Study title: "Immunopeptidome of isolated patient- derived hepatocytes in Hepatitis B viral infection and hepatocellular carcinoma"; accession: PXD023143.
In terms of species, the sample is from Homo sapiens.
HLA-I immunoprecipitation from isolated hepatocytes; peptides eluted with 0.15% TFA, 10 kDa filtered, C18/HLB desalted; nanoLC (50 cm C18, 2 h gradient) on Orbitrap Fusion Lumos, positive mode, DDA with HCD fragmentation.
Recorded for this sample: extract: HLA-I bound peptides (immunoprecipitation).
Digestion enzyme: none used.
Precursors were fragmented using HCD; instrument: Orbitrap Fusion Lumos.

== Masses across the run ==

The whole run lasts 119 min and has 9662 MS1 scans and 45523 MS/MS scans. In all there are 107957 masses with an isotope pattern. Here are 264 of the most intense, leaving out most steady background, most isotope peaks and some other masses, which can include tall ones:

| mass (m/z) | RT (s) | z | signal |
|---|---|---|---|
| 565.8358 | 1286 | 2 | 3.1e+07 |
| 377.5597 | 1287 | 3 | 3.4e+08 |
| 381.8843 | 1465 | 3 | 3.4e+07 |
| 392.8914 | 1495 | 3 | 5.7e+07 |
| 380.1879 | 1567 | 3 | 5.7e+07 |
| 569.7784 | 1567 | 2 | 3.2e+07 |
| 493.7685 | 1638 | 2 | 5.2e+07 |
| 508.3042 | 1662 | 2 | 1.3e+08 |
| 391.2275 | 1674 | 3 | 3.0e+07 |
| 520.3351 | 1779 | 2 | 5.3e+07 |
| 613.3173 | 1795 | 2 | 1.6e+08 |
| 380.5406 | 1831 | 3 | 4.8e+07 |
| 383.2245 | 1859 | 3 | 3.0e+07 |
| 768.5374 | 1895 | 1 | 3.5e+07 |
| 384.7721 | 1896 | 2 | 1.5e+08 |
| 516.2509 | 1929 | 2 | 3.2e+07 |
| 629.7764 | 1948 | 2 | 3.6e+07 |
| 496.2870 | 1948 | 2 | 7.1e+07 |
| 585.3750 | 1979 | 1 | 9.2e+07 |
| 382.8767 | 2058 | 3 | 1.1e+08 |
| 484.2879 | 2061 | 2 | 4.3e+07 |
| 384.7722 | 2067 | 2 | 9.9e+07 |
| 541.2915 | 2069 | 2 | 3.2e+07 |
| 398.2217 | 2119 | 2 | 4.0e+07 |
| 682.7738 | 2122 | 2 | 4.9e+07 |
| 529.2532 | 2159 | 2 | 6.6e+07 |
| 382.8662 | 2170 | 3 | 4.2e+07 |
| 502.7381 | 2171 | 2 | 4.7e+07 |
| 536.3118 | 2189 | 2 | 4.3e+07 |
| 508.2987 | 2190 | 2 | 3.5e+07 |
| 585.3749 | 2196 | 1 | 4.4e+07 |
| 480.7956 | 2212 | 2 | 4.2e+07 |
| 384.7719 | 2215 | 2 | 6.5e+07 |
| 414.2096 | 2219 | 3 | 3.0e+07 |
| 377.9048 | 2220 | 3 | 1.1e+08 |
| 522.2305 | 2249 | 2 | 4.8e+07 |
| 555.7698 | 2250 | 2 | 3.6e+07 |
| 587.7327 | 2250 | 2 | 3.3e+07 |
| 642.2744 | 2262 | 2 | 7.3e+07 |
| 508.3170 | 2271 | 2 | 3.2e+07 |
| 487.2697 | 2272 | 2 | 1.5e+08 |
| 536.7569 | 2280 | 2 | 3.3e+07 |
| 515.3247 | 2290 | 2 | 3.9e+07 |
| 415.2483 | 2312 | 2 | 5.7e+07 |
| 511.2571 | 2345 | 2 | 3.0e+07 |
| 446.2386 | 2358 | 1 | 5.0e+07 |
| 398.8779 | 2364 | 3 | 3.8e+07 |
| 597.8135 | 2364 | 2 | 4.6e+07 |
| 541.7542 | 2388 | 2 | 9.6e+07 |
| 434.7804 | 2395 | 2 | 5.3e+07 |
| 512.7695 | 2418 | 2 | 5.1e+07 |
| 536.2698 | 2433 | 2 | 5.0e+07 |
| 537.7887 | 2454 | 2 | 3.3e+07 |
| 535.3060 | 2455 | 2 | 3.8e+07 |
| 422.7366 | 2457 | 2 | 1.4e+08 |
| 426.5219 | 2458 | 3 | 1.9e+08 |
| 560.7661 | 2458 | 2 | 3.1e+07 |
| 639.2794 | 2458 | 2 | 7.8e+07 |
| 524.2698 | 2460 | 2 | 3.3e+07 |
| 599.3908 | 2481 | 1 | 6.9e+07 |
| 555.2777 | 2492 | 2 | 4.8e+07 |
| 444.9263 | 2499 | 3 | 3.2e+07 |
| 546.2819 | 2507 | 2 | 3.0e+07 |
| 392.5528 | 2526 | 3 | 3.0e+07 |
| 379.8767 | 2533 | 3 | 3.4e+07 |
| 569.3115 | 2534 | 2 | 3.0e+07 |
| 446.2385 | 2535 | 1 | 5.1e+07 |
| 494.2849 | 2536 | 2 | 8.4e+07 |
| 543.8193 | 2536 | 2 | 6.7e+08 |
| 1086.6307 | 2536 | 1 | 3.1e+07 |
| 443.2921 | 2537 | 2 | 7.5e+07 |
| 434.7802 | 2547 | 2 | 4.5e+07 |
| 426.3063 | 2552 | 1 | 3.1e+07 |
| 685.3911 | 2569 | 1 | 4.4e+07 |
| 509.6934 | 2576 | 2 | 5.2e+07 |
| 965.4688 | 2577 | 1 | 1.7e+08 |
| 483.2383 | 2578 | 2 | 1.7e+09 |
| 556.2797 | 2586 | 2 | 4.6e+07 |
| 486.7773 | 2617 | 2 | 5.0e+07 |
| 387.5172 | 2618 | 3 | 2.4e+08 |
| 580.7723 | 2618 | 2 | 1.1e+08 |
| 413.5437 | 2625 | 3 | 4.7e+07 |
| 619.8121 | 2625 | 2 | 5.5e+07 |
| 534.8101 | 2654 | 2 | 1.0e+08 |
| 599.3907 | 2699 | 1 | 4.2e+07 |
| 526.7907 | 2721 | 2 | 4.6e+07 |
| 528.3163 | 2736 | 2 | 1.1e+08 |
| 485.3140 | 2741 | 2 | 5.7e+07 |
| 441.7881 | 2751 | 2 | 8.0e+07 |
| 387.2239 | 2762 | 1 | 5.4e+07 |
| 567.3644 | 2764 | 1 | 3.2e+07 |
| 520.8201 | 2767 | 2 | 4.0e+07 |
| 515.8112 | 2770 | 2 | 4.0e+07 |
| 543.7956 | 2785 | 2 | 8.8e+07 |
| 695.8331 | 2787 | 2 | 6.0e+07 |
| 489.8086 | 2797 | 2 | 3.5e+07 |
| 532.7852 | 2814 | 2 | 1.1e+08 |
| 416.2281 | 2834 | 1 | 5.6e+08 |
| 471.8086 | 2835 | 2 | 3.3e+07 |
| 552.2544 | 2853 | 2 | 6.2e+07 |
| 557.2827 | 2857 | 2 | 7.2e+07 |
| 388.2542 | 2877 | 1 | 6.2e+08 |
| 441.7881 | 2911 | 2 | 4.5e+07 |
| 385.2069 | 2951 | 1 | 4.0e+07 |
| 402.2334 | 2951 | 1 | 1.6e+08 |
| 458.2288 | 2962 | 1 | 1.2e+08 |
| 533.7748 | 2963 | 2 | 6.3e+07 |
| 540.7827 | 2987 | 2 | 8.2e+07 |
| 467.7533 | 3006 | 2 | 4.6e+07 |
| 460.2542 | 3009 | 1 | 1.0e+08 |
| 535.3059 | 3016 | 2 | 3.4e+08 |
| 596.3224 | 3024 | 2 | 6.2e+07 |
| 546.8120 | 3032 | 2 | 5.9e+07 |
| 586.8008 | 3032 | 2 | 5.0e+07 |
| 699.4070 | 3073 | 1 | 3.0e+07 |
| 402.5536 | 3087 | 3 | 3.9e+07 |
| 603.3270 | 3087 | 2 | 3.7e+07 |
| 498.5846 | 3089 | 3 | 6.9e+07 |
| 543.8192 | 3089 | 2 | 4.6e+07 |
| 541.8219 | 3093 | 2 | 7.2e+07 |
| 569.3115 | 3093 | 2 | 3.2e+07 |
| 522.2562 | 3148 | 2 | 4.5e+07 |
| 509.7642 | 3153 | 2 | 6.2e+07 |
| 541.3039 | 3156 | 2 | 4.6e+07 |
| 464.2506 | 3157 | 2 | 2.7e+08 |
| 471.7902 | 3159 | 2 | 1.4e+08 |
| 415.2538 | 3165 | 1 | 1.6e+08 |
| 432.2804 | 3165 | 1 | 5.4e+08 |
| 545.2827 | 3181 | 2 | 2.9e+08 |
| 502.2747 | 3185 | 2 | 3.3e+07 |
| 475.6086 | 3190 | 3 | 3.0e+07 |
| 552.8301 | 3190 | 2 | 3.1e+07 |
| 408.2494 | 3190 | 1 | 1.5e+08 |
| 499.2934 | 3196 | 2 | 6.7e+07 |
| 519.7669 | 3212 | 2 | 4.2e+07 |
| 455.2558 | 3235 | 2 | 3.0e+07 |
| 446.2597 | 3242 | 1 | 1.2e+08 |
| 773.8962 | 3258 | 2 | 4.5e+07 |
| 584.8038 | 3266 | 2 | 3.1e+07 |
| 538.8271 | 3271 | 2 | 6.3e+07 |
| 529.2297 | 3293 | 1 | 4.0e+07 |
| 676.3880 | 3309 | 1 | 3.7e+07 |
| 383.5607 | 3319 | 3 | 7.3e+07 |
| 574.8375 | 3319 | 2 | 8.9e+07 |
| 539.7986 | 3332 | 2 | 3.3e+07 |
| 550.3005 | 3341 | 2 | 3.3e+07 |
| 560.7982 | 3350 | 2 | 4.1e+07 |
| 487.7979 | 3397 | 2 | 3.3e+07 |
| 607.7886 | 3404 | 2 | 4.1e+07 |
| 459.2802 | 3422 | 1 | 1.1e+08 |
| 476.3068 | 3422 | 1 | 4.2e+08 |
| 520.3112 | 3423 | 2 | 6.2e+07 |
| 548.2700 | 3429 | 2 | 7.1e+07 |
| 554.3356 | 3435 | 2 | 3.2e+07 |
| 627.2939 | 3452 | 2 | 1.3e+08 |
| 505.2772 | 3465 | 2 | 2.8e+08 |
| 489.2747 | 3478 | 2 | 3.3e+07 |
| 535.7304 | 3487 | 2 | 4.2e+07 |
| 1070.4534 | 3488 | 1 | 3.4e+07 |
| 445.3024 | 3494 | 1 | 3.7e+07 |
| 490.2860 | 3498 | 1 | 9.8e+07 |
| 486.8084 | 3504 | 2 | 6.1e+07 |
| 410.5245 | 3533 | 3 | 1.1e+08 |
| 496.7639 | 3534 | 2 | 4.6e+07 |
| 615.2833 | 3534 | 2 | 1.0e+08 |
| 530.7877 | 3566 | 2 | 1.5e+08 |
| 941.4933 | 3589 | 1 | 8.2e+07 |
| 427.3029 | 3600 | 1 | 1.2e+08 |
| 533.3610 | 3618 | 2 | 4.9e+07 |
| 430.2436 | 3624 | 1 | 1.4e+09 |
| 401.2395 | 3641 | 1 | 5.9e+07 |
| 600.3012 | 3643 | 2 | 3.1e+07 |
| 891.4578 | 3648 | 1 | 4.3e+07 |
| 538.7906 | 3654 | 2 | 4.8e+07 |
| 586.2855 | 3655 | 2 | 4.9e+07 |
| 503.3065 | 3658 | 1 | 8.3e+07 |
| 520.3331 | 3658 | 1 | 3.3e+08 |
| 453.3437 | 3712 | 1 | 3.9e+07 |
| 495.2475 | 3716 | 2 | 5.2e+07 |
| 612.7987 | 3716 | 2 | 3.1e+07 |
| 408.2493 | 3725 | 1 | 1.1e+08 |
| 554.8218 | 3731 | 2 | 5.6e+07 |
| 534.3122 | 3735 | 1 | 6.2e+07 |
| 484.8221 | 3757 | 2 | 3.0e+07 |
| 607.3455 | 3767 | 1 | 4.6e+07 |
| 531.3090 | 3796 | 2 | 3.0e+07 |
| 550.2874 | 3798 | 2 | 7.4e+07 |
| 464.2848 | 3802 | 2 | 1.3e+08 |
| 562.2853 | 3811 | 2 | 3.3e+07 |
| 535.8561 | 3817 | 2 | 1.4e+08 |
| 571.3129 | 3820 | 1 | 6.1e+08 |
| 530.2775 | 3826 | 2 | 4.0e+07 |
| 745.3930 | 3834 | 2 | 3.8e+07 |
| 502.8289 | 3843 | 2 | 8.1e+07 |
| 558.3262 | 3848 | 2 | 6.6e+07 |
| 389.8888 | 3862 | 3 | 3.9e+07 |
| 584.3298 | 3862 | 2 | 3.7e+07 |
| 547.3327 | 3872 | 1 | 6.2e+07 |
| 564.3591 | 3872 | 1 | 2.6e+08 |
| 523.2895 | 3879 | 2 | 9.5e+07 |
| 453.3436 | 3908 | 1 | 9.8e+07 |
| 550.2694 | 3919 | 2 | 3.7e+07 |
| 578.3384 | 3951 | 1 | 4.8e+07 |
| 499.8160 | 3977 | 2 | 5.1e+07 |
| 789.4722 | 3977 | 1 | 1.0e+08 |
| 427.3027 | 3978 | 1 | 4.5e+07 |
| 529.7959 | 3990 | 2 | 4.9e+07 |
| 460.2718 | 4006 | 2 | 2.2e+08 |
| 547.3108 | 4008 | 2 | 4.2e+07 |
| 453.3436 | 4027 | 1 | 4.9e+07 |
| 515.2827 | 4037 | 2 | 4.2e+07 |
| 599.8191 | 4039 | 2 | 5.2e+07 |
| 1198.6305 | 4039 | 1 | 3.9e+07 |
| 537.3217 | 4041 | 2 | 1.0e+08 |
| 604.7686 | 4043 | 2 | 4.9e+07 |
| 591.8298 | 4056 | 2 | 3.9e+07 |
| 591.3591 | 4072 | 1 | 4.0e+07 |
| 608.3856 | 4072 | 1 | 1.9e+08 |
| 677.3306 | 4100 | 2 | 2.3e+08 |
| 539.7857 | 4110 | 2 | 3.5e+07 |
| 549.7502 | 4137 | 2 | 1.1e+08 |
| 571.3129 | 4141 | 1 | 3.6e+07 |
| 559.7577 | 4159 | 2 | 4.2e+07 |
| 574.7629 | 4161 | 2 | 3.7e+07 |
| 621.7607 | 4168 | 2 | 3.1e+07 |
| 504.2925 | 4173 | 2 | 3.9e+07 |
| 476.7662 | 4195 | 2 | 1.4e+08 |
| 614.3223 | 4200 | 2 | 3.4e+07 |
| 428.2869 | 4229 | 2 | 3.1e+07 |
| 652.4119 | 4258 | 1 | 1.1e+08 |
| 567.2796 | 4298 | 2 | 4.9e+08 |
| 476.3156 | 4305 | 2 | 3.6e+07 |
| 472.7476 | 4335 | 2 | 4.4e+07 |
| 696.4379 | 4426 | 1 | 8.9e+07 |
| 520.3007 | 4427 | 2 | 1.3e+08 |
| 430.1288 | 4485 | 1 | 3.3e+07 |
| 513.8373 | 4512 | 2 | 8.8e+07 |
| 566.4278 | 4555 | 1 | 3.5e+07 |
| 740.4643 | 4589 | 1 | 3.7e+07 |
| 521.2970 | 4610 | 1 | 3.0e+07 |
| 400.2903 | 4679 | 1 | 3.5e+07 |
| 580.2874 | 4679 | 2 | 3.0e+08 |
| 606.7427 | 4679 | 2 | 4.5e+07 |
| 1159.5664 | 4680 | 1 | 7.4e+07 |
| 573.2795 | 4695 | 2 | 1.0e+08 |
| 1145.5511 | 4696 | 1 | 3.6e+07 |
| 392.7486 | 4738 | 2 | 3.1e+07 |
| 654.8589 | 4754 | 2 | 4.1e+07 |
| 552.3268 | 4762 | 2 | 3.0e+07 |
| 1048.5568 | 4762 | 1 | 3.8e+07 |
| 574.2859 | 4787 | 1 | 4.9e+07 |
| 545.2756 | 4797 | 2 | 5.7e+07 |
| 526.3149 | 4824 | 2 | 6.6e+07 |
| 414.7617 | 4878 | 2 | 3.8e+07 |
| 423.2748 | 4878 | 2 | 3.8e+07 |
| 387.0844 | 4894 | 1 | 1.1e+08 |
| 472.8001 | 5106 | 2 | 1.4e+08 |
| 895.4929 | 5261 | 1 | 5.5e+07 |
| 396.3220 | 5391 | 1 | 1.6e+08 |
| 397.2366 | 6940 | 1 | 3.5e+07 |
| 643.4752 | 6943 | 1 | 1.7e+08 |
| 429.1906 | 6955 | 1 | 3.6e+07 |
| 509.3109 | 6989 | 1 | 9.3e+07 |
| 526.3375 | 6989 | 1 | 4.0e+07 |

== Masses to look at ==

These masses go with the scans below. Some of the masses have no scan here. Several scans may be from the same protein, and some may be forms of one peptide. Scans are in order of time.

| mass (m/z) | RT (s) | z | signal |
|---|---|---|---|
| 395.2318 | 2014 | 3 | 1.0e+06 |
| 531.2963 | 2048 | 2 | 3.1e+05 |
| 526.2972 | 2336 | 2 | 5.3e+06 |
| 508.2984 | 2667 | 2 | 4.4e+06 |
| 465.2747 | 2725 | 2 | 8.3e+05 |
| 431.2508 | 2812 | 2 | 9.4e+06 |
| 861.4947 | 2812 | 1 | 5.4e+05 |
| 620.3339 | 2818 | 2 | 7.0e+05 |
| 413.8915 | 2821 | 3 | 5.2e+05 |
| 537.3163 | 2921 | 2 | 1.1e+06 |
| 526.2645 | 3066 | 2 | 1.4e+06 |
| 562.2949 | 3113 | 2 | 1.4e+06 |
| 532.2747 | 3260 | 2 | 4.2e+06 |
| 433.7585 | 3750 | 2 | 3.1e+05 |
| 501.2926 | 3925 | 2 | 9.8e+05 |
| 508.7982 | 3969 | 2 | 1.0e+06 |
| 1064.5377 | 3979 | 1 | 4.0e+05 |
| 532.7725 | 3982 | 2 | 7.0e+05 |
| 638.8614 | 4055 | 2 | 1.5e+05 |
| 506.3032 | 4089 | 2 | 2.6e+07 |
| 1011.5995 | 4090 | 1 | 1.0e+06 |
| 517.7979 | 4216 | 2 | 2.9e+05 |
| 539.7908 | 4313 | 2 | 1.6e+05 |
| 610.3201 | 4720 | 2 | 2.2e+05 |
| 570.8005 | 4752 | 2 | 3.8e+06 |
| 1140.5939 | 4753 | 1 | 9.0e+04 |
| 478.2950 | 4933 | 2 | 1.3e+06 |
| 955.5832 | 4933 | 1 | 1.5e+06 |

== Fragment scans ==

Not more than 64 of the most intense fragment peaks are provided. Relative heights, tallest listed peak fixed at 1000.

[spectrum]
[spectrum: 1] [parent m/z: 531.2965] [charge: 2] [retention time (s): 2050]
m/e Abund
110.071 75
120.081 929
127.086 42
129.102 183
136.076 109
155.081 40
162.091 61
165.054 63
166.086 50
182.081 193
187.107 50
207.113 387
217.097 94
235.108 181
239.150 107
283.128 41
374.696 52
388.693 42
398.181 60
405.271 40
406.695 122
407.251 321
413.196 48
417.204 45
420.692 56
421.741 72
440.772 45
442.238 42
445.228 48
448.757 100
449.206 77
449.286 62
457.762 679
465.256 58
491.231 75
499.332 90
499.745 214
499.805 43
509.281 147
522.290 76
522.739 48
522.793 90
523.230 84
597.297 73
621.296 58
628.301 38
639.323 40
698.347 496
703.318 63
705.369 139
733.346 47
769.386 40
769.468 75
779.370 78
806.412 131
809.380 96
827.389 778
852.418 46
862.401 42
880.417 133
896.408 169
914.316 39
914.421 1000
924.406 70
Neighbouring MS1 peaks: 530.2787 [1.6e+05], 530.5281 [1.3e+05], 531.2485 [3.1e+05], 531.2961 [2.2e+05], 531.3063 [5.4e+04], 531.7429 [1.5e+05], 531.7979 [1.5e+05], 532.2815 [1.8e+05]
Fragment annotation:
mz,ion
166.086,y1
705.369,y6
806.412,y7
448.757,b8^2
239.150,b2-17
522.290,prec-18^2
522.793,prec-17^2
120.081,immonium F
Leading candidate: VRTPTNARF (tentative, 50%)
Protein: Cystathionine beta-synthase (CBS, P35520), if the peptide is right

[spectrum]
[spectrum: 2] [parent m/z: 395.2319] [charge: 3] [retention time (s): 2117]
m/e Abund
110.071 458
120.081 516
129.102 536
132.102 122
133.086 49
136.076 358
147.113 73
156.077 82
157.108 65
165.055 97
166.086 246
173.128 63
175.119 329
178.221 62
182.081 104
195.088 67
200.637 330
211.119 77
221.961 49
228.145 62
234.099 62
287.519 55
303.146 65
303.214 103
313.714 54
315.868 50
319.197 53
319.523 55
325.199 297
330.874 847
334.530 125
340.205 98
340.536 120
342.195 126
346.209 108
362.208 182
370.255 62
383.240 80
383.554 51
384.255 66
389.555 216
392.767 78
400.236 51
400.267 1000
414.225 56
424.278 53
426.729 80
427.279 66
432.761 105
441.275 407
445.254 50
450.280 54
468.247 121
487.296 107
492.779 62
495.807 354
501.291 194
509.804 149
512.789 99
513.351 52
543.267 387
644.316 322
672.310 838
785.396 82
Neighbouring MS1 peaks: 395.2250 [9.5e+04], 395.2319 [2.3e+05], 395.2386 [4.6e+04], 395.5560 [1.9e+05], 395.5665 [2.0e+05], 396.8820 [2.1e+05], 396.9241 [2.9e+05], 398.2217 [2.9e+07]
Fragment annotation:
mz,ion
166.086,y1
303.146,y2
157.108,b2^2
384.255,b6^2
441.275,b7^2
509.804,b8^2
319.197,b5-17^2
432.761,b7-17^2
501.291,b8-17^2
389.555,prec-17^3
110.071,immonium H
120.081,immonium F
Leading candidate: RRNKVLNHF (firm, 98%)
Protein: General transcription factor IIF subunit 1 (GTF2F1, P35269)

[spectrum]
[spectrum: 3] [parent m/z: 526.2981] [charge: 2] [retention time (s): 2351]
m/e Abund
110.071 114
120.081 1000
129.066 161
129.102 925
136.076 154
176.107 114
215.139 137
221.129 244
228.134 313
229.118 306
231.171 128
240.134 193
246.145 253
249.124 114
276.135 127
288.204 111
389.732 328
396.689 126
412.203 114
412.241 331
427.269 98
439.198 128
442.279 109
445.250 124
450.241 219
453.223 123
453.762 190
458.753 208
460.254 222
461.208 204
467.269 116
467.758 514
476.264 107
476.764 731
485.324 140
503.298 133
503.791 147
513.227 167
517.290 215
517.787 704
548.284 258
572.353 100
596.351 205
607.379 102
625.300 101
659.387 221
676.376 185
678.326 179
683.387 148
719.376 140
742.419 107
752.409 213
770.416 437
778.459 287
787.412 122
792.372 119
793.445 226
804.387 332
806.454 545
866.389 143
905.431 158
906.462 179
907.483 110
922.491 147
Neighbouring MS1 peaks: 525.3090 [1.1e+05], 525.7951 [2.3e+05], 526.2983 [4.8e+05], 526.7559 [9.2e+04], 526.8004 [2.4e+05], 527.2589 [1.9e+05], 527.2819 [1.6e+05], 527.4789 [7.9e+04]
Fragment annotation:
mz,ion
246.145,y2
485.324,b4
572.353,b5
659.387,b6
806.454,b7
467.758,b8^2
228.134,y2-18
229.118,y2-17
458.753,b8-18^2
778.459,a7
517.290,prec-18^2
517.787,prec-17^2
120.081,immonium F
Leading candidate: RISKSSFQV (firm, 99%)
Protein: Angiogenin (ANG, P03950)

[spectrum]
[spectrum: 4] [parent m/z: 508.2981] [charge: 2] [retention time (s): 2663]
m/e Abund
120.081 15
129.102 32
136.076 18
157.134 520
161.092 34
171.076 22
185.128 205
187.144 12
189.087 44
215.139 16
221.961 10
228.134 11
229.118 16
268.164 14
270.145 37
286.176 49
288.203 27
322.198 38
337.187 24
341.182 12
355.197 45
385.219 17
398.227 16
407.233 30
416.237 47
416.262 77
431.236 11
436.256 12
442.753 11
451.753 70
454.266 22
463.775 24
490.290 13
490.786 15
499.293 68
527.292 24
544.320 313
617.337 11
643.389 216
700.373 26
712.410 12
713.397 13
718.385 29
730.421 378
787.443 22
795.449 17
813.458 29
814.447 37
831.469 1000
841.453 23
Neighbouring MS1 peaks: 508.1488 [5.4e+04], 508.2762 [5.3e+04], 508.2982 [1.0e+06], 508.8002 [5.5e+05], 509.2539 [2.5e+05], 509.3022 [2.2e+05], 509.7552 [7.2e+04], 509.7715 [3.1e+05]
Fragment annotation:
mz,ion
288.203,y2
416.262,y3
544.320,y4
643.389,y5
322.198,y5^2
730.421,y6
831.469,y7
416.237,y7^2
185.128,b2
286.176,b3
442.753,b8^2
527.292,y4-17
712.410,y6-18
713.397,y6-17
813.458,y7-18
814.447,y7-17
407.233,y7-18^2
463.775,y8-18^2
268.164,b3-18
355.197,b4-18
454.266,b5-18
157.134,a2
499.293,prec-18^2
161.092,internal TS-28
171.076,internal TS-18
187.144,internal IT-28
189.087,internal TS
215.139,internal IT
228.134,internal VQ
Leading candidate: AITSVQQRL (firm, 99%)
Protein: Eukaryotic peptide chain release factor subunit 1 (ETF1, P62495)

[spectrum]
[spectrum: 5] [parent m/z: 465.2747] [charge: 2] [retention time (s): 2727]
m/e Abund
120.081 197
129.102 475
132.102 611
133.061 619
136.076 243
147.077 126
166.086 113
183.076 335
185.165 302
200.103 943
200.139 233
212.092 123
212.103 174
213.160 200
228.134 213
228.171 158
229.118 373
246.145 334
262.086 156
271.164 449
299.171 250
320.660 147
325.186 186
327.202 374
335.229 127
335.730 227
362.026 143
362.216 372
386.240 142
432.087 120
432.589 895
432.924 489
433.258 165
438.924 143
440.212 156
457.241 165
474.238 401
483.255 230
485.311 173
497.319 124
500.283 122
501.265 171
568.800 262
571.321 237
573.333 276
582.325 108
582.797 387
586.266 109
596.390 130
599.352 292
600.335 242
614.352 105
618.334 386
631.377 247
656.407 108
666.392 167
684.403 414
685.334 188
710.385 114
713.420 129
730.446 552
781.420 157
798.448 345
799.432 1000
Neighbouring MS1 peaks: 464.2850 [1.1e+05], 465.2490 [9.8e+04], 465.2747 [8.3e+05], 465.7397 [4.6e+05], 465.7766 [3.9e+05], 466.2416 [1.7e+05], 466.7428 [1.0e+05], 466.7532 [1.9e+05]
Fragment annotation:
mz,ion
132.102,y1
246.145,y2
631.377,y6
730.446,y7
200.103,b2
299.171,b3
571.321,b6
684.403,b7
798.448,b8
228.134,y2-18
229.118,y2-17
614.352,y6-17
713.420,y7-17
183.076,b2-17
666.392,b7-18
781.420,b8-17
656.407,a7
386.240,internal KGSL
Leading candidate: AQVKGSLNI (firm, 99%)
Protein: Villin-1 (VIL1, P09327)

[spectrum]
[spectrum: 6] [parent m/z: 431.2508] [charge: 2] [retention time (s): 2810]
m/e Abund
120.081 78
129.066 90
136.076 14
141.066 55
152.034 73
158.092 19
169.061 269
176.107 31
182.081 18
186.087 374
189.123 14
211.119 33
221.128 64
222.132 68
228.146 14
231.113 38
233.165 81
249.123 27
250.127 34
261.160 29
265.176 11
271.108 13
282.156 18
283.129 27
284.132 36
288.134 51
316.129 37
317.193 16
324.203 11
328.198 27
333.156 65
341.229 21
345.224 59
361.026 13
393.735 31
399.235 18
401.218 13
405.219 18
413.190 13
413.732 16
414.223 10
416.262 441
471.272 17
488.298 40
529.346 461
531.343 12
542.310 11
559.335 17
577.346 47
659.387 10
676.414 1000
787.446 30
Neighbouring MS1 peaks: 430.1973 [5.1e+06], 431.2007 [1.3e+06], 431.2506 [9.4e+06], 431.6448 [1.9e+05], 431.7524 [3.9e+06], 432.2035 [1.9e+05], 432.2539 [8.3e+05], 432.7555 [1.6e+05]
Fragment annotation:
mz,ion
189.123,y2
345.224,y3
416.262,y4
529.346,y5
265.176,y5^2
676.414,y6
186.087,b2
333.156,b3
328.198,y3-17
399.235,y4-17
659.387,y6-17
787.446,y7-17
169.061,b2-17
316.129,b3-17
158.092,a2
228.146,internal AR
233.165,internal FI-28
261.160,internal FI
341.229,internal IAR
488.298,internal FIAR
120.081,immonium F
Leading candidate: GQFIARAV (firm, 98%)
Protein: Programmed cell death protein 4 (PDCD4, Q53EL6)

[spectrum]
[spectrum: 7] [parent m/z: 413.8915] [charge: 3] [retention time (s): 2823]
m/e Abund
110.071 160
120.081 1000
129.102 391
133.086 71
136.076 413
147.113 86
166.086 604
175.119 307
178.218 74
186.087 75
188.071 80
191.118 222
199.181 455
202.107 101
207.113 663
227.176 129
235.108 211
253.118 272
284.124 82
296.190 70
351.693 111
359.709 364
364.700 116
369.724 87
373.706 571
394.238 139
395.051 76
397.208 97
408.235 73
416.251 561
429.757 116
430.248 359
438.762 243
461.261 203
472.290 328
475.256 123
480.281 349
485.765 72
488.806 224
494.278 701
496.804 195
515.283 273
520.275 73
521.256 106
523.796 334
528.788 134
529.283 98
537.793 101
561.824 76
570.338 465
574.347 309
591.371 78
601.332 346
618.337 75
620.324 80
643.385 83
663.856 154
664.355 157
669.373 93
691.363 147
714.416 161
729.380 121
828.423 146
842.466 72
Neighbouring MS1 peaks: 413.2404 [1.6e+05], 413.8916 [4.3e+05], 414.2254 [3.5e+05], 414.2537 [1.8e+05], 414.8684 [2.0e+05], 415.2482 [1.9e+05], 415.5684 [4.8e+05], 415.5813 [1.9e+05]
Fragment annotation:
mz,ion
166.086,y1
253.118,y2
373.706,b6^2
430.248,b7^2
494.278,b8^2
537.793,b9^2
235.108,y2-18
729.380,b6-17
364.700,b6-18^2
842.466,b7-17
485.765,b8-17^2
528.788,b9-18^2
529.283,b9-17^2
120.081,immonium F
Leading candidate: RRFGQTIQSF (good, 90%)
Protein: Neuroepithelial cell-transforming gene 1 protein (NET1, Q7Z628)

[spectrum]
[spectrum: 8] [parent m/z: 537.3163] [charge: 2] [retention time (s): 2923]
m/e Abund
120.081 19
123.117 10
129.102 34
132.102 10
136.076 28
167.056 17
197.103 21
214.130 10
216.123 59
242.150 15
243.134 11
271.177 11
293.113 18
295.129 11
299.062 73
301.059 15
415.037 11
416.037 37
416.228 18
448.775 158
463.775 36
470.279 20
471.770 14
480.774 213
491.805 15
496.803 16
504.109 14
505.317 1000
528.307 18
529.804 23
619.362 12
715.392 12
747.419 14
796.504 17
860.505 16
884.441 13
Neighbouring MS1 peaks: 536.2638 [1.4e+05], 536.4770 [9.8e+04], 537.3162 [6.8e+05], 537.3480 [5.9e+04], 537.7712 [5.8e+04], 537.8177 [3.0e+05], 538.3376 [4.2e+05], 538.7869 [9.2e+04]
Fragment annotation:
mz,ion
132.102,y1
619.362,y5
747.419,y6
860.505,y7
214.130,b2
715.392,b6
471.770,b8^2
271.177,y2-17
796.504,y7-64
197.103,b2-17
505.317,prec-64^2
528.307,prec-18^2
Leading candidate: GRLQLM[Oxidation]ARL (good, 90%)
Protein: RNA-binding protein 39 (RBM39, Q14498)

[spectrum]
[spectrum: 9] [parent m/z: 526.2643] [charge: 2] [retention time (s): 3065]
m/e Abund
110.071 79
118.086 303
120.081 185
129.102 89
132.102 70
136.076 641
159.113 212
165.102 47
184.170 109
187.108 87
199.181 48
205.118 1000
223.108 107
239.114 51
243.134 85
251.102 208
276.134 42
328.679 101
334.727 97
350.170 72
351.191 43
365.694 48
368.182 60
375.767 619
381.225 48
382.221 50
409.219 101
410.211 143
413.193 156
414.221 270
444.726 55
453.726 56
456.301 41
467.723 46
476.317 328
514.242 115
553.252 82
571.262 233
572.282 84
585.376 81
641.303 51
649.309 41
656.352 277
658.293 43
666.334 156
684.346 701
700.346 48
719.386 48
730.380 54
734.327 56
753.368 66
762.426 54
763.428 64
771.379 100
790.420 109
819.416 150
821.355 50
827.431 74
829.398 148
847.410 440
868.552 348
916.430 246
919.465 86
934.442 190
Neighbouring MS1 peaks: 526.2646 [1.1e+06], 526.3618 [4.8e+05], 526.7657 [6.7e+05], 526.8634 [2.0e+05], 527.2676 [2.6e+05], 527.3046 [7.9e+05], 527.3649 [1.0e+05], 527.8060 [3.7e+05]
Fragment annotation:
mz,ion
118.086,y1
205.118,y2
368.182,y3
276.134,b2
413.193,b3
514.242,b4
571.262,b5
684.346,b6
847.410,b7
934.442,b8
467.723,b8^2
187.108,y2-18
350.170,y3-18
553.252,b5-18
666.334,b6-18
829.398,b7-18
916.430,b8-18
656.352,a6
819.416,a7
223.108,internal YS-28
239.114,internal HT
251.102,internal YS
409.219,internal HTGI
110.071,immonium H
120.081,immonium F
136.076,immonium Y
Leading candidate: FQHTGIYSV (firm, 99%)
Protein: Transient receptor potential cation channel subfamily V member 2 (TRPV2, Q9Y5S1)

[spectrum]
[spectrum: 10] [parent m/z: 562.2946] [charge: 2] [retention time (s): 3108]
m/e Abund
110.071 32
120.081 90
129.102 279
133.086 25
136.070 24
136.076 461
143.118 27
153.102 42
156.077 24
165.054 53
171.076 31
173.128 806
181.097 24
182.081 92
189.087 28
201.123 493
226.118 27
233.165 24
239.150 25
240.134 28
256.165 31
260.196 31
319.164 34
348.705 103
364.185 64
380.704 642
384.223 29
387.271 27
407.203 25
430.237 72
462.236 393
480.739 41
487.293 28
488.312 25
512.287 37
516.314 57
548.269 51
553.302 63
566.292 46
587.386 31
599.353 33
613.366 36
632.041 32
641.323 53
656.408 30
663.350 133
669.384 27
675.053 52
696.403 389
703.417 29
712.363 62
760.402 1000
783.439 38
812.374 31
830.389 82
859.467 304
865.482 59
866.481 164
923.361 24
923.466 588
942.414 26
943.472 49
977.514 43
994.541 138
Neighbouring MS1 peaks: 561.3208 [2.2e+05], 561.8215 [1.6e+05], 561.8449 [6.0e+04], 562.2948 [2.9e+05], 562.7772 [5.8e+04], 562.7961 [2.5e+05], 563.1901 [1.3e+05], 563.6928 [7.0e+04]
Fragment annotation:
mz,ion
387.271,y3
516.314,y4
663.350,y5
760.402,y6
380.704,y6^2
923.466,y7
462.236,y7^2
201.123,b2
364.185,b3
599.353,y5-64
696.403,y6-64
348.705,y6-64^2
859.467,y7-64
430.237,y7-64^2
173.128,a2
136.076,immonium Y
Leading candidate: TVYPM[Oxidation]ERLV (firm, 99%)
Protein: LIM domain-containing protein 2 (LIMD2, Q9BT23)

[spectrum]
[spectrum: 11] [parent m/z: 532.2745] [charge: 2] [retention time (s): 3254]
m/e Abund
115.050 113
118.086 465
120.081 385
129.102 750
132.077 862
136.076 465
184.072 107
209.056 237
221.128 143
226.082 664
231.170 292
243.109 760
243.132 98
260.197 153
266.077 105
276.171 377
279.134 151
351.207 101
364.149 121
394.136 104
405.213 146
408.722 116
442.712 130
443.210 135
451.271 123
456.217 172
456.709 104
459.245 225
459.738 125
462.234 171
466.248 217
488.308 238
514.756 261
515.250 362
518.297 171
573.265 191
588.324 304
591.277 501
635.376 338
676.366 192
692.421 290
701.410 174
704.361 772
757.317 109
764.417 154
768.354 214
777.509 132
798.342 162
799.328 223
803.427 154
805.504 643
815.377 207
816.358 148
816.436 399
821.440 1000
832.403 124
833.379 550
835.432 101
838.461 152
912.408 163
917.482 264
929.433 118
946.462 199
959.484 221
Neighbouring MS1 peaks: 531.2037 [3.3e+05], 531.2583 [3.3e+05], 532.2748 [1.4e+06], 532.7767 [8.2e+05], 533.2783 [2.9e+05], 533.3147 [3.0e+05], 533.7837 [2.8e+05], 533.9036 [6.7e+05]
Fragment annotation:
mz,ion
118.086,y1
231.170,y2
488.308,y4
635.376,y5
764.417,y6
821.440,y7
243.109,b2
833.379,b7
946.462,b8
803.427,y7-18
466.248,y8-18^2
226.082,b2-17
816.358,b7-17
929.433,b8-17
405.213,internal EFK
462.234,internal GEFK
518.297,internal FKEL
120.081,immonium F
Leading candidate: NQGEFKELV (firm, 99%)
Protein: Protein S100-A9 (S100A9, P06702)

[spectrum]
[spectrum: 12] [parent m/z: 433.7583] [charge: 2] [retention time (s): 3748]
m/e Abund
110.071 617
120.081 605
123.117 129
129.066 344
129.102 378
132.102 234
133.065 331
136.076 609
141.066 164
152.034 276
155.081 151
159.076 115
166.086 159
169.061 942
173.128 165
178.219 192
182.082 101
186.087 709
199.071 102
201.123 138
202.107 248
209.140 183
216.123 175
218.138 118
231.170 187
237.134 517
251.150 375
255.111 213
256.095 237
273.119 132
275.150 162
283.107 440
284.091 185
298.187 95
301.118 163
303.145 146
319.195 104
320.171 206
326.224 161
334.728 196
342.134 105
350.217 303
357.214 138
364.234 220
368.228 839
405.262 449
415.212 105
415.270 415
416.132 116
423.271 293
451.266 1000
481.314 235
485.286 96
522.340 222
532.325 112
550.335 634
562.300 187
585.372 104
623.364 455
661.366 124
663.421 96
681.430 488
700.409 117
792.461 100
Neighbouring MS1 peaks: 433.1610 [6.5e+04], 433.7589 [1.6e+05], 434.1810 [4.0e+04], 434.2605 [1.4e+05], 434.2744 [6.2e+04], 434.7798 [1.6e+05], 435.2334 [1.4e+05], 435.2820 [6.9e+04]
Fragment annotation:
mz,ion
132.102,y1
231.170,y2
368.228,y3
481.314,y4
681.430,y6
186.087,b2
273.119,b3
350.217,y3-18
663.421,y6-18
792.461,y7-17
169.061,b2-17
255.111,b3-18
256.095,b3-17
364.234,internal LIH
451.266,internal SLIH
110.071,immonium H
Leading candidate: GQSLIHVI (firm, 99%)
Protein: Protein SLC31A2 (SLC31A2, O15432)

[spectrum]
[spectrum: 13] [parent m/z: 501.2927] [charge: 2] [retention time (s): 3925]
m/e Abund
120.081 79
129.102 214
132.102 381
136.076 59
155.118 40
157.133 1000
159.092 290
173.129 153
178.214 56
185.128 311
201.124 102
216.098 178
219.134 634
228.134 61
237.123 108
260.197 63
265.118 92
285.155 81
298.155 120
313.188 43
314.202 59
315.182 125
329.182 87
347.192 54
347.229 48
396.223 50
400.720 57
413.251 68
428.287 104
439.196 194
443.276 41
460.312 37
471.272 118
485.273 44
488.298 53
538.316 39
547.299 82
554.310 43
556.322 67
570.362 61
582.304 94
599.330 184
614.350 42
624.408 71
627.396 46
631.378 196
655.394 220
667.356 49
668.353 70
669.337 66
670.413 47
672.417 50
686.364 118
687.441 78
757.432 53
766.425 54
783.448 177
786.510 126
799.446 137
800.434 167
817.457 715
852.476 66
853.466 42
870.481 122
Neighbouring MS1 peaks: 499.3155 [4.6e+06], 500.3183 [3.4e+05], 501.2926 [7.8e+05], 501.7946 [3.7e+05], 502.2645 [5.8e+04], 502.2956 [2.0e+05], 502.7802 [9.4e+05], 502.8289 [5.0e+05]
Fragment annotation:
mz,ion
132.102,y1
219.134,y2
347.192,y3
631.378,y6
817.457,y7
185.128,b2
556.322,b5
655.394,b6
783.448,b7
870.481,b8
201.124,y2-18
329.182,y3-18
485.273,y5-18
614.350,y6-17
799.446,y7-18
800.434,y7-17
400.720,y7-17^2
538.316,b5-18
766.425,b7-17
852.476,b8-18
157.133,a2
627.396,a6
216.098,internal QS
228.134,internal VQ
285.155,internal GVQ
315.182,internal WK
413.251,internal KGVQ
471.272,internal WKGV
159.092,immonium W
Leading candidate: ALWKGVQSL (firm, 99%)
Protein: Integrin alpha-X (ITGAX, P20702)

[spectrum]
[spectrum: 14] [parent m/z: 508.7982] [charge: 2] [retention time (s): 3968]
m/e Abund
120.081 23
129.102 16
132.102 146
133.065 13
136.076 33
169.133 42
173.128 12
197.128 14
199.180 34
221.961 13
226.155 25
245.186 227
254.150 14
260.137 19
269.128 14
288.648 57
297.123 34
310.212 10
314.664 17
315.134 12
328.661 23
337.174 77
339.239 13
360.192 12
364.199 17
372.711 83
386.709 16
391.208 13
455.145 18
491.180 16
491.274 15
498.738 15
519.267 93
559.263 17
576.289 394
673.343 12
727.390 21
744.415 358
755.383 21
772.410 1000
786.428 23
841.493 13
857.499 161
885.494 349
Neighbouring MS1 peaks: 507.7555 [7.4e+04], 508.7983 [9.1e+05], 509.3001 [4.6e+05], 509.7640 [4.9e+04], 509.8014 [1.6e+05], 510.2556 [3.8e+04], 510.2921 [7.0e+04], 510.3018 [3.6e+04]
Fragment annotation:
mz,ion
132.102,y1
245.186,y2
391.208,b3
519.267,b4
260.137,b4^2
576.289,b5
288.648,b5^2
673.343,b6
337.174,b6^2
772.410,b7
386.709,b7^2
885.494,b8
559.263,b5-17
328.661,b6-17^2
755.383,b7-17
491.274,a4
744.415,a7
857.499,a8
169.133,internal PV-28
197.128,internal PV
254.150,internal GPV
310.212,internal PVL
120.081,immonium F
Leading candidate: RSFQGPVLI (firm, 99%)
Protein: Succinate--CoA ligase [ADP-forming] subunit beta, mitochondrial (SUCLA2, Q9P2R7)

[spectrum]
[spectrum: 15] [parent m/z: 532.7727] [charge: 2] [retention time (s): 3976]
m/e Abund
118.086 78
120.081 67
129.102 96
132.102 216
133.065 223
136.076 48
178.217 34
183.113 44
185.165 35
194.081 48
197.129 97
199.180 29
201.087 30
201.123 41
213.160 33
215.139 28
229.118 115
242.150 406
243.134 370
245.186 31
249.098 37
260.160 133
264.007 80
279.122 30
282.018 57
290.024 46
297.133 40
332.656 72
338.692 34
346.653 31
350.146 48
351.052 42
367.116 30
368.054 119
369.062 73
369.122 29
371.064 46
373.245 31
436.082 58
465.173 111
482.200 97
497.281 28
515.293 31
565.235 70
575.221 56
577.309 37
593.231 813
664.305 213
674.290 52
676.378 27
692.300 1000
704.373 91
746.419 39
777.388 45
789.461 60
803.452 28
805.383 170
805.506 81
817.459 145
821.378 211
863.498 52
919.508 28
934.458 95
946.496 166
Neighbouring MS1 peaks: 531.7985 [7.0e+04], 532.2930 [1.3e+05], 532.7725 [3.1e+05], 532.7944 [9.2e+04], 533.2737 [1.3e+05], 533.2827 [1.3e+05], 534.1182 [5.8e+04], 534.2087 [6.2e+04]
Fragment annotation:
mz,ion
132.102,y1
260.160,y2
373.245,y3
249.098,b2
350.146,b3
465.173,b4
593.231,b5
692.300,b6
346.653,b6^2
805.383,b7
242.150,y2-18
243.134,y2-17
575.221,b5-18
674.290,b6-18
565.235,a5
664.305,a6
777.388,a7
185.165,internal VI-28
213.160,internal VI
482.200,internal HTDQ
Leading candidate: [Gln->pyro-Glu]-QHTDQVIQL (firm, 99%)
Protein: Cytochrome P450 4A11 (CYP4A11, Q02928) (or a close relative)

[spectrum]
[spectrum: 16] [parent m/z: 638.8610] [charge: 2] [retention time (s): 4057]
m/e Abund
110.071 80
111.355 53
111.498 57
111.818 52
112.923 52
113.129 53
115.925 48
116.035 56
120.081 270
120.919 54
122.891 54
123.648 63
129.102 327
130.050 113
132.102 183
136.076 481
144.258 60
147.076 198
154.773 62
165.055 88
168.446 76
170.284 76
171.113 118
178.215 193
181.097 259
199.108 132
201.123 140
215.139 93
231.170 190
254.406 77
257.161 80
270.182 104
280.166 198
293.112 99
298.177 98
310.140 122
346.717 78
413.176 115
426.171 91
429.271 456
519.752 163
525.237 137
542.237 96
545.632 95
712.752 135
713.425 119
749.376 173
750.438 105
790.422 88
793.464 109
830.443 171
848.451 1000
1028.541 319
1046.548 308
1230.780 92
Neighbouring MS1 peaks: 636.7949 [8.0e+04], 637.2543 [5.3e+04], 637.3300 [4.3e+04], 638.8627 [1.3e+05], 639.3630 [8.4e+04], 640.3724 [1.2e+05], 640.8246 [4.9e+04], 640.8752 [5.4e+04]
Fragment annotation:
mz,ion
132.102,y1
231.170,y2
429.271,y4
257.161,b2
749.376,b6
848.451,b7
1046.548,b9
830.443,b7-18
1028.541,b9-18
171.113,internal PT-28
181.097,internal PT-18
199.108,internal PT
201.123,internal TV
280.166,internal TVP-18
298.177,internal TVP
136.076,immonium Y
Leading candidate: KQIDYTVPTVI (firm, 99%)
Protein: Transmembrane protein 106B (TMEM106B, Q9NUM4)

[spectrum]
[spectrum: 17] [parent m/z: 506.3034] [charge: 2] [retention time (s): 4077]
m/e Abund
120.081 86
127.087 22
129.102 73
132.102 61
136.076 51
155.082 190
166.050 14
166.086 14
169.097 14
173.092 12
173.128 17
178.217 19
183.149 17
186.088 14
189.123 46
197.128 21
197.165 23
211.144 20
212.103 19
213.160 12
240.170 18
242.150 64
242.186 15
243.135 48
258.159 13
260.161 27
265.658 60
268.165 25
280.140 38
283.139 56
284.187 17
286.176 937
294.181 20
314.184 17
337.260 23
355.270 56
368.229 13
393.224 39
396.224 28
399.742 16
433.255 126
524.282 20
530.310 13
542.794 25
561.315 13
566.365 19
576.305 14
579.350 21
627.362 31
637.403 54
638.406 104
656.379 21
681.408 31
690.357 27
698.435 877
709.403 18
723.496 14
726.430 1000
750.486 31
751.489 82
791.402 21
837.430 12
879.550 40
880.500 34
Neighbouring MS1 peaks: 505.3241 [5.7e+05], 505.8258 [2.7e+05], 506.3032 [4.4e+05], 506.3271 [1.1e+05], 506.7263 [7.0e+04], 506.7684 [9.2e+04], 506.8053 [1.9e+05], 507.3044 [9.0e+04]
Fragment annotation:
mz,ion
132.102,y1
189.123,y2
286.176,y3
579.350,y6
433.255,b3
530.310,b4
265.658,b4^2
627.362,b5
314.184,b5^2
726.430,b6
880.500,b8
268.165,y3-18
709.403,b6-17
698.435,a6
127.087,internal PG-28
155.082,internal PG
197.128,internal PV
294.181,internal PPV
136.076,immonium Y
Leading candidate: RLYPPVPGI (firm, 99%)
Protein: Cytochrome P450 4A11 (CYP4A11, Q02928) (or a close relative)
Probably co-isolated: KLIPNAIQI [z=2] - b2 242.186, y2 260.161, b3 355.270, b5 566.365, b6 637.403, b7 750.486

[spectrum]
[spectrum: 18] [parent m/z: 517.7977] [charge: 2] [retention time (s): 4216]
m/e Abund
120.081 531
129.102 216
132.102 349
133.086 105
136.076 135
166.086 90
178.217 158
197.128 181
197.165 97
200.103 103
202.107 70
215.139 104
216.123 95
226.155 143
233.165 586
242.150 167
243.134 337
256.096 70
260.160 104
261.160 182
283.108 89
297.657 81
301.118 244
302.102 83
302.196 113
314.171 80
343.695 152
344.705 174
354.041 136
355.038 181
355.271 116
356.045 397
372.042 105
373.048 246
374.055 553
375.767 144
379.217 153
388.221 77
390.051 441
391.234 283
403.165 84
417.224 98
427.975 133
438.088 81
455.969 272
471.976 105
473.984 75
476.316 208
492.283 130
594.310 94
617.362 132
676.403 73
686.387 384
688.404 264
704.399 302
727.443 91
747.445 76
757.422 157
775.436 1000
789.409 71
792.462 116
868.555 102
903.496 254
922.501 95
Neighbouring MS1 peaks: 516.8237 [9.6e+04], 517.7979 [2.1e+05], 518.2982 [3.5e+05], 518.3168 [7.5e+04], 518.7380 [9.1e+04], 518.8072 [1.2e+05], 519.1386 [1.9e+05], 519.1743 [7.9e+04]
Fragment annotation:
mz,ion
132.102,y1
260.160,y2
355.271,b3
617.362,b5
704.399,b6
775.436,b7
388.221,b7^2
903.496,b8
242.150,y2-18
243.134,y2-17
314.171,y3-17
686.387,b6-18
343.695,b6-18^2
757.422,b7-18
379.217,b7-18^2
676.403,a6
747.445,a7
120.081,immonium F
Leading candidate: KLIDFSAQI (firm, 99%)
Protein: Tyrosine-protein kinase Lyn (LYN, P07948) (or a close relative)

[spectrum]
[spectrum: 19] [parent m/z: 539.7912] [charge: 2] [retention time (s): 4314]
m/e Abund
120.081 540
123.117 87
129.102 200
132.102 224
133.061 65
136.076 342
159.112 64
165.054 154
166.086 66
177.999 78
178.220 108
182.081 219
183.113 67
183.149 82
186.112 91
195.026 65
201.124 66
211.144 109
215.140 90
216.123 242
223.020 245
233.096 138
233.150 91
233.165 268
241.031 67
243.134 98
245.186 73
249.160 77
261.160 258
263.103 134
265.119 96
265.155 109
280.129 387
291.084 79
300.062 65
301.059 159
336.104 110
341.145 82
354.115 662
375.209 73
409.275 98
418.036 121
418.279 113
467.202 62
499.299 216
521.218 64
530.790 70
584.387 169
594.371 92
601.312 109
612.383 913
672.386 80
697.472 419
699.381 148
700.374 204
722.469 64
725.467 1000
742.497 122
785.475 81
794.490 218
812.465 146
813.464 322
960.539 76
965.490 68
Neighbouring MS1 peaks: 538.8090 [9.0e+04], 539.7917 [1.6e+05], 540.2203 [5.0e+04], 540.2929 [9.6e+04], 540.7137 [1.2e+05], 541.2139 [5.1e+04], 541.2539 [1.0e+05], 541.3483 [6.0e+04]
Fragment annotation:
mz,ion
354.115,y3
467.202,y4
965.490,y8
499.299,b4
612.383,b5
725.467,b6
336.104,y3-18
594.371,b5-18
584.387,a5
697.472,a6
530.790,prec-18^2
Leading candidate: IQRTILMM[Oxidation]G (tentative, 50%) / IQRTILM[Oxidation]MG (tentative, 45%)
Protein: Elongation factor 2 (EEF2, P13639)

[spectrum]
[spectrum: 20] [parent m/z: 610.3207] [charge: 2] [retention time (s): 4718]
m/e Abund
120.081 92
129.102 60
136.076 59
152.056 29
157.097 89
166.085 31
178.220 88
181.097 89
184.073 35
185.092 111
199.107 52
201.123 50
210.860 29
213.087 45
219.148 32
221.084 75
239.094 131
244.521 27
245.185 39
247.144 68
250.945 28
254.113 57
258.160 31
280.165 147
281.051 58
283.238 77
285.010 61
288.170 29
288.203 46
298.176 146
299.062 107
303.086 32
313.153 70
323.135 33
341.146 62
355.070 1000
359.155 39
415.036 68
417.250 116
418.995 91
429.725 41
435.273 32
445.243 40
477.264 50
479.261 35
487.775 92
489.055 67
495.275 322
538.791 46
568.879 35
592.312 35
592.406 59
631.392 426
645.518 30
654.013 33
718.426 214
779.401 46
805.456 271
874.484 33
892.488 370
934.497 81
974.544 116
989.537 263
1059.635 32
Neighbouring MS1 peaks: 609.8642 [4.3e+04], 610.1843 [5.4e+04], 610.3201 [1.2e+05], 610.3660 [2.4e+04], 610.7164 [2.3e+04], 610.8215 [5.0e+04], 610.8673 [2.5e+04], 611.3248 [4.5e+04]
Fragment annotation:
mz,ion
288.203,y2
435.273,y3
631.392,y5
718.426,y6
805.456,y7
892.488,y8
989.537,y9
495.275,y9^2
538.791,y10^2
874.484,y8-18
213.087,b2-18
359.155,internal SPSS
120.081,immonium F
Leading candidate: [Acetyl]-TSPSSSPVFRL (firm, 99%)
Protein: Transient receptor potential cation channel subfamily V member 2 (TRPV2, Q9Y5S1)

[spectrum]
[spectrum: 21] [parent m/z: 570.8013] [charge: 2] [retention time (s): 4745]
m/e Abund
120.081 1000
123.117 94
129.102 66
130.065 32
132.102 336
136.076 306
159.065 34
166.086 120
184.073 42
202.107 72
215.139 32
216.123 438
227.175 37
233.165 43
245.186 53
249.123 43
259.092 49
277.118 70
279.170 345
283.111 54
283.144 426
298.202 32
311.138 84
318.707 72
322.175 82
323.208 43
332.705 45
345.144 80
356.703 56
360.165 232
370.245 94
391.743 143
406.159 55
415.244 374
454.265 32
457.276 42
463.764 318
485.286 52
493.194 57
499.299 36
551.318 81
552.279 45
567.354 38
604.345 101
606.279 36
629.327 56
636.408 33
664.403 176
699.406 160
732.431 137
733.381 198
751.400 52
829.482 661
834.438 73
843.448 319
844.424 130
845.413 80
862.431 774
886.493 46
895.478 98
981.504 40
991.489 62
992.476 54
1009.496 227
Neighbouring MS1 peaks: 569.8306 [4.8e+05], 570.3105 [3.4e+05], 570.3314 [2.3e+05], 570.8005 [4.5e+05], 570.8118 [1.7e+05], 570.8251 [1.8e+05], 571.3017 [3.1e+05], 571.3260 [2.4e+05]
Fragment annotation:
mz,ion
132.102,y1
279.170,y2
370.245,b3
457.276,b4
604.345,b5
733.381,b6
862.431,b7
1009.496,b8
844.424,b7-18
991.489,b8-18
992.476,b8-17
834.438,a7
981.504,a8
406.159,internal FEE
493.194,internal SFEE
120.081,immonium F
Leading candidate: KQLSFEEFI (firm, 99%)
Protein: Protein S100-A9 (S100A9, P06702)

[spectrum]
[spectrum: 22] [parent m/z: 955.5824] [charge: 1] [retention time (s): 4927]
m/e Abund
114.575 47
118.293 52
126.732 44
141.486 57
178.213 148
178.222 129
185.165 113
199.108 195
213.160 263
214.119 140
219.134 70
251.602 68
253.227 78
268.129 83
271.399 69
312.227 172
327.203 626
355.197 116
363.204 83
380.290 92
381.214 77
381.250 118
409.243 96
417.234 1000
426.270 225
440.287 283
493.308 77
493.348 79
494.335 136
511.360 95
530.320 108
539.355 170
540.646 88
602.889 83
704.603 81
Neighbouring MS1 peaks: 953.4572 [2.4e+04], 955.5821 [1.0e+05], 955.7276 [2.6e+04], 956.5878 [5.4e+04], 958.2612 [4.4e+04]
Fragment annotation:
mz,ion
219.134,y2
417.234,y4
530.320,y5
213.160,b2
312.227,b3
426.270,b4
539.355,b5
409.243,b4-17
185.165,a2
511.360,a5
199.108,internal PT
214.119,internal VN
327.203,internal LVN
440.287,internal LVNL
Leading candidate: VLVNLPTSI (good, 95%)
Protein: Protein SLC31A2 (SLC31A2, O15432)

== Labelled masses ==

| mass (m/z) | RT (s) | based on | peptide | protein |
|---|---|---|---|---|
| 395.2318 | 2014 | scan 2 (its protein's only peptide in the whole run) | RRNKVLNHF | GTF2F1 (rests on one peptide) |
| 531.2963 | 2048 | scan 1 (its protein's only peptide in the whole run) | VRTPTNARF (only a guess) | CBS, if the peptide is right (rests on one peptide) |
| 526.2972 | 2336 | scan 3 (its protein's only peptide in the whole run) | RISKSSFQV | ANG (rests on one peptide) |
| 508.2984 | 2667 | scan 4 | AITSVQQRL | ETF1 |
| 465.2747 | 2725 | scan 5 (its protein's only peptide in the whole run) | AQVKGSLNI | VIL1 (rests on one peptide) |
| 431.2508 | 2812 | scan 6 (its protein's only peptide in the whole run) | GQFIARAV | PDCD4 (rests on one peptide) |
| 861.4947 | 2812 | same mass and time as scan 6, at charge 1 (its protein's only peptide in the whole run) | GQFIARAV | PDCD4 (rests on one peptide) |
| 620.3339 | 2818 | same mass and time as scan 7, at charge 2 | RRFGQTIQSF | NET1 |
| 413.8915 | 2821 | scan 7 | RRFGQTIQSF | NET1 |
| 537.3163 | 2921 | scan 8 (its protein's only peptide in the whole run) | GRLQLM[Oxidation]ARL | RBM39 (rests on one peptide) |
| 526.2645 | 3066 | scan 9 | FQHTGIYSV | TRPV2 |
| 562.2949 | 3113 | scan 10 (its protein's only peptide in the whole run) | TVYPM[Oxidation]ERLV | LIMD2 (rests on one peptide) |
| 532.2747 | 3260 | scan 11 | NQGEFKELV | S100A9 |
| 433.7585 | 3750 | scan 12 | GQSLIHVI | SLC31A2 |
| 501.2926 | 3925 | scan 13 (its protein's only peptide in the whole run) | ALWKGVQSL | ITGAX (rests on one peptide) |
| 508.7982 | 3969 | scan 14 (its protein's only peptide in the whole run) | RSFQGPVLI | SUCLA2 (rests on one peptide) |
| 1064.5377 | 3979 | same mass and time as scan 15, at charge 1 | [Gln->pyro-Glu]-QHTDQVIQL | CYP4A11 (or a close relative) |
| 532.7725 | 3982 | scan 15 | [Gln->pyro-Glu]-QHTDQVIQL | CYP4A11 (or a close relative) |
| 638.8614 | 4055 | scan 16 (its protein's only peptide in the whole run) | KQIDYTVPTVI | TMEM106B (rests on one peptide) |
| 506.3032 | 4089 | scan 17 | RLYPPVPGI | CYP4A11 (or a close relative) |
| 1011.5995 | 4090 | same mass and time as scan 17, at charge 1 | RLYPPVPGI | CYP4A11 (or a close relative) |
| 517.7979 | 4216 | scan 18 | KLIDFSAQI | LYN (or a close relative) |
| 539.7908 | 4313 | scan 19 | IQRTILMM[Oxidation]G (site uncertain) | EEF2 |
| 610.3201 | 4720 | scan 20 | [Acetyl]-TSPSSSPVFRL | TRPV2 |
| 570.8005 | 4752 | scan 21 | KQLSFEEFI | S100A9 |
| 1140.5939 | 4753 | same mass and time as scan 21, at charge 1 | KQLSFEEFI | S100A9 |
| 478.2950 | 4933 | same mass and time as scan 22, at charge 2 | VLVNLPTSI | SLC31A2 |
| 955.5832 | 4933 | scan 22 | VLVNLPTSI | SLC31A2 |

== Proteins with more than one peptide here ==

- Scans 9 and 20: 2 peptides of Transient receptor potential cation channel subfamily V member 2 (TRPV2, Q9Y5S1). These scans cover residues 2-12 and 517-525 of its 764 residues.
- Scans 11 and 21: 2 peptides of Protein S100-A9 (S100A9, P06702). These scans cover residues 33-41 and 72-80 of its 114 residues.
- Scans 12 and 22: 2 peptides of Protein SLC31A2 (SLC31A2, O15432). These scans cover residues 54-62 and 95-102 of its 143 residues.
- Scans 15 and 17: 2 peptides of Cytochrome P450 4A11 (CYP4A11, Q02928). These scans cover residues 261-269 and 381-389 of its 519 residues. Each could also come from a close relative.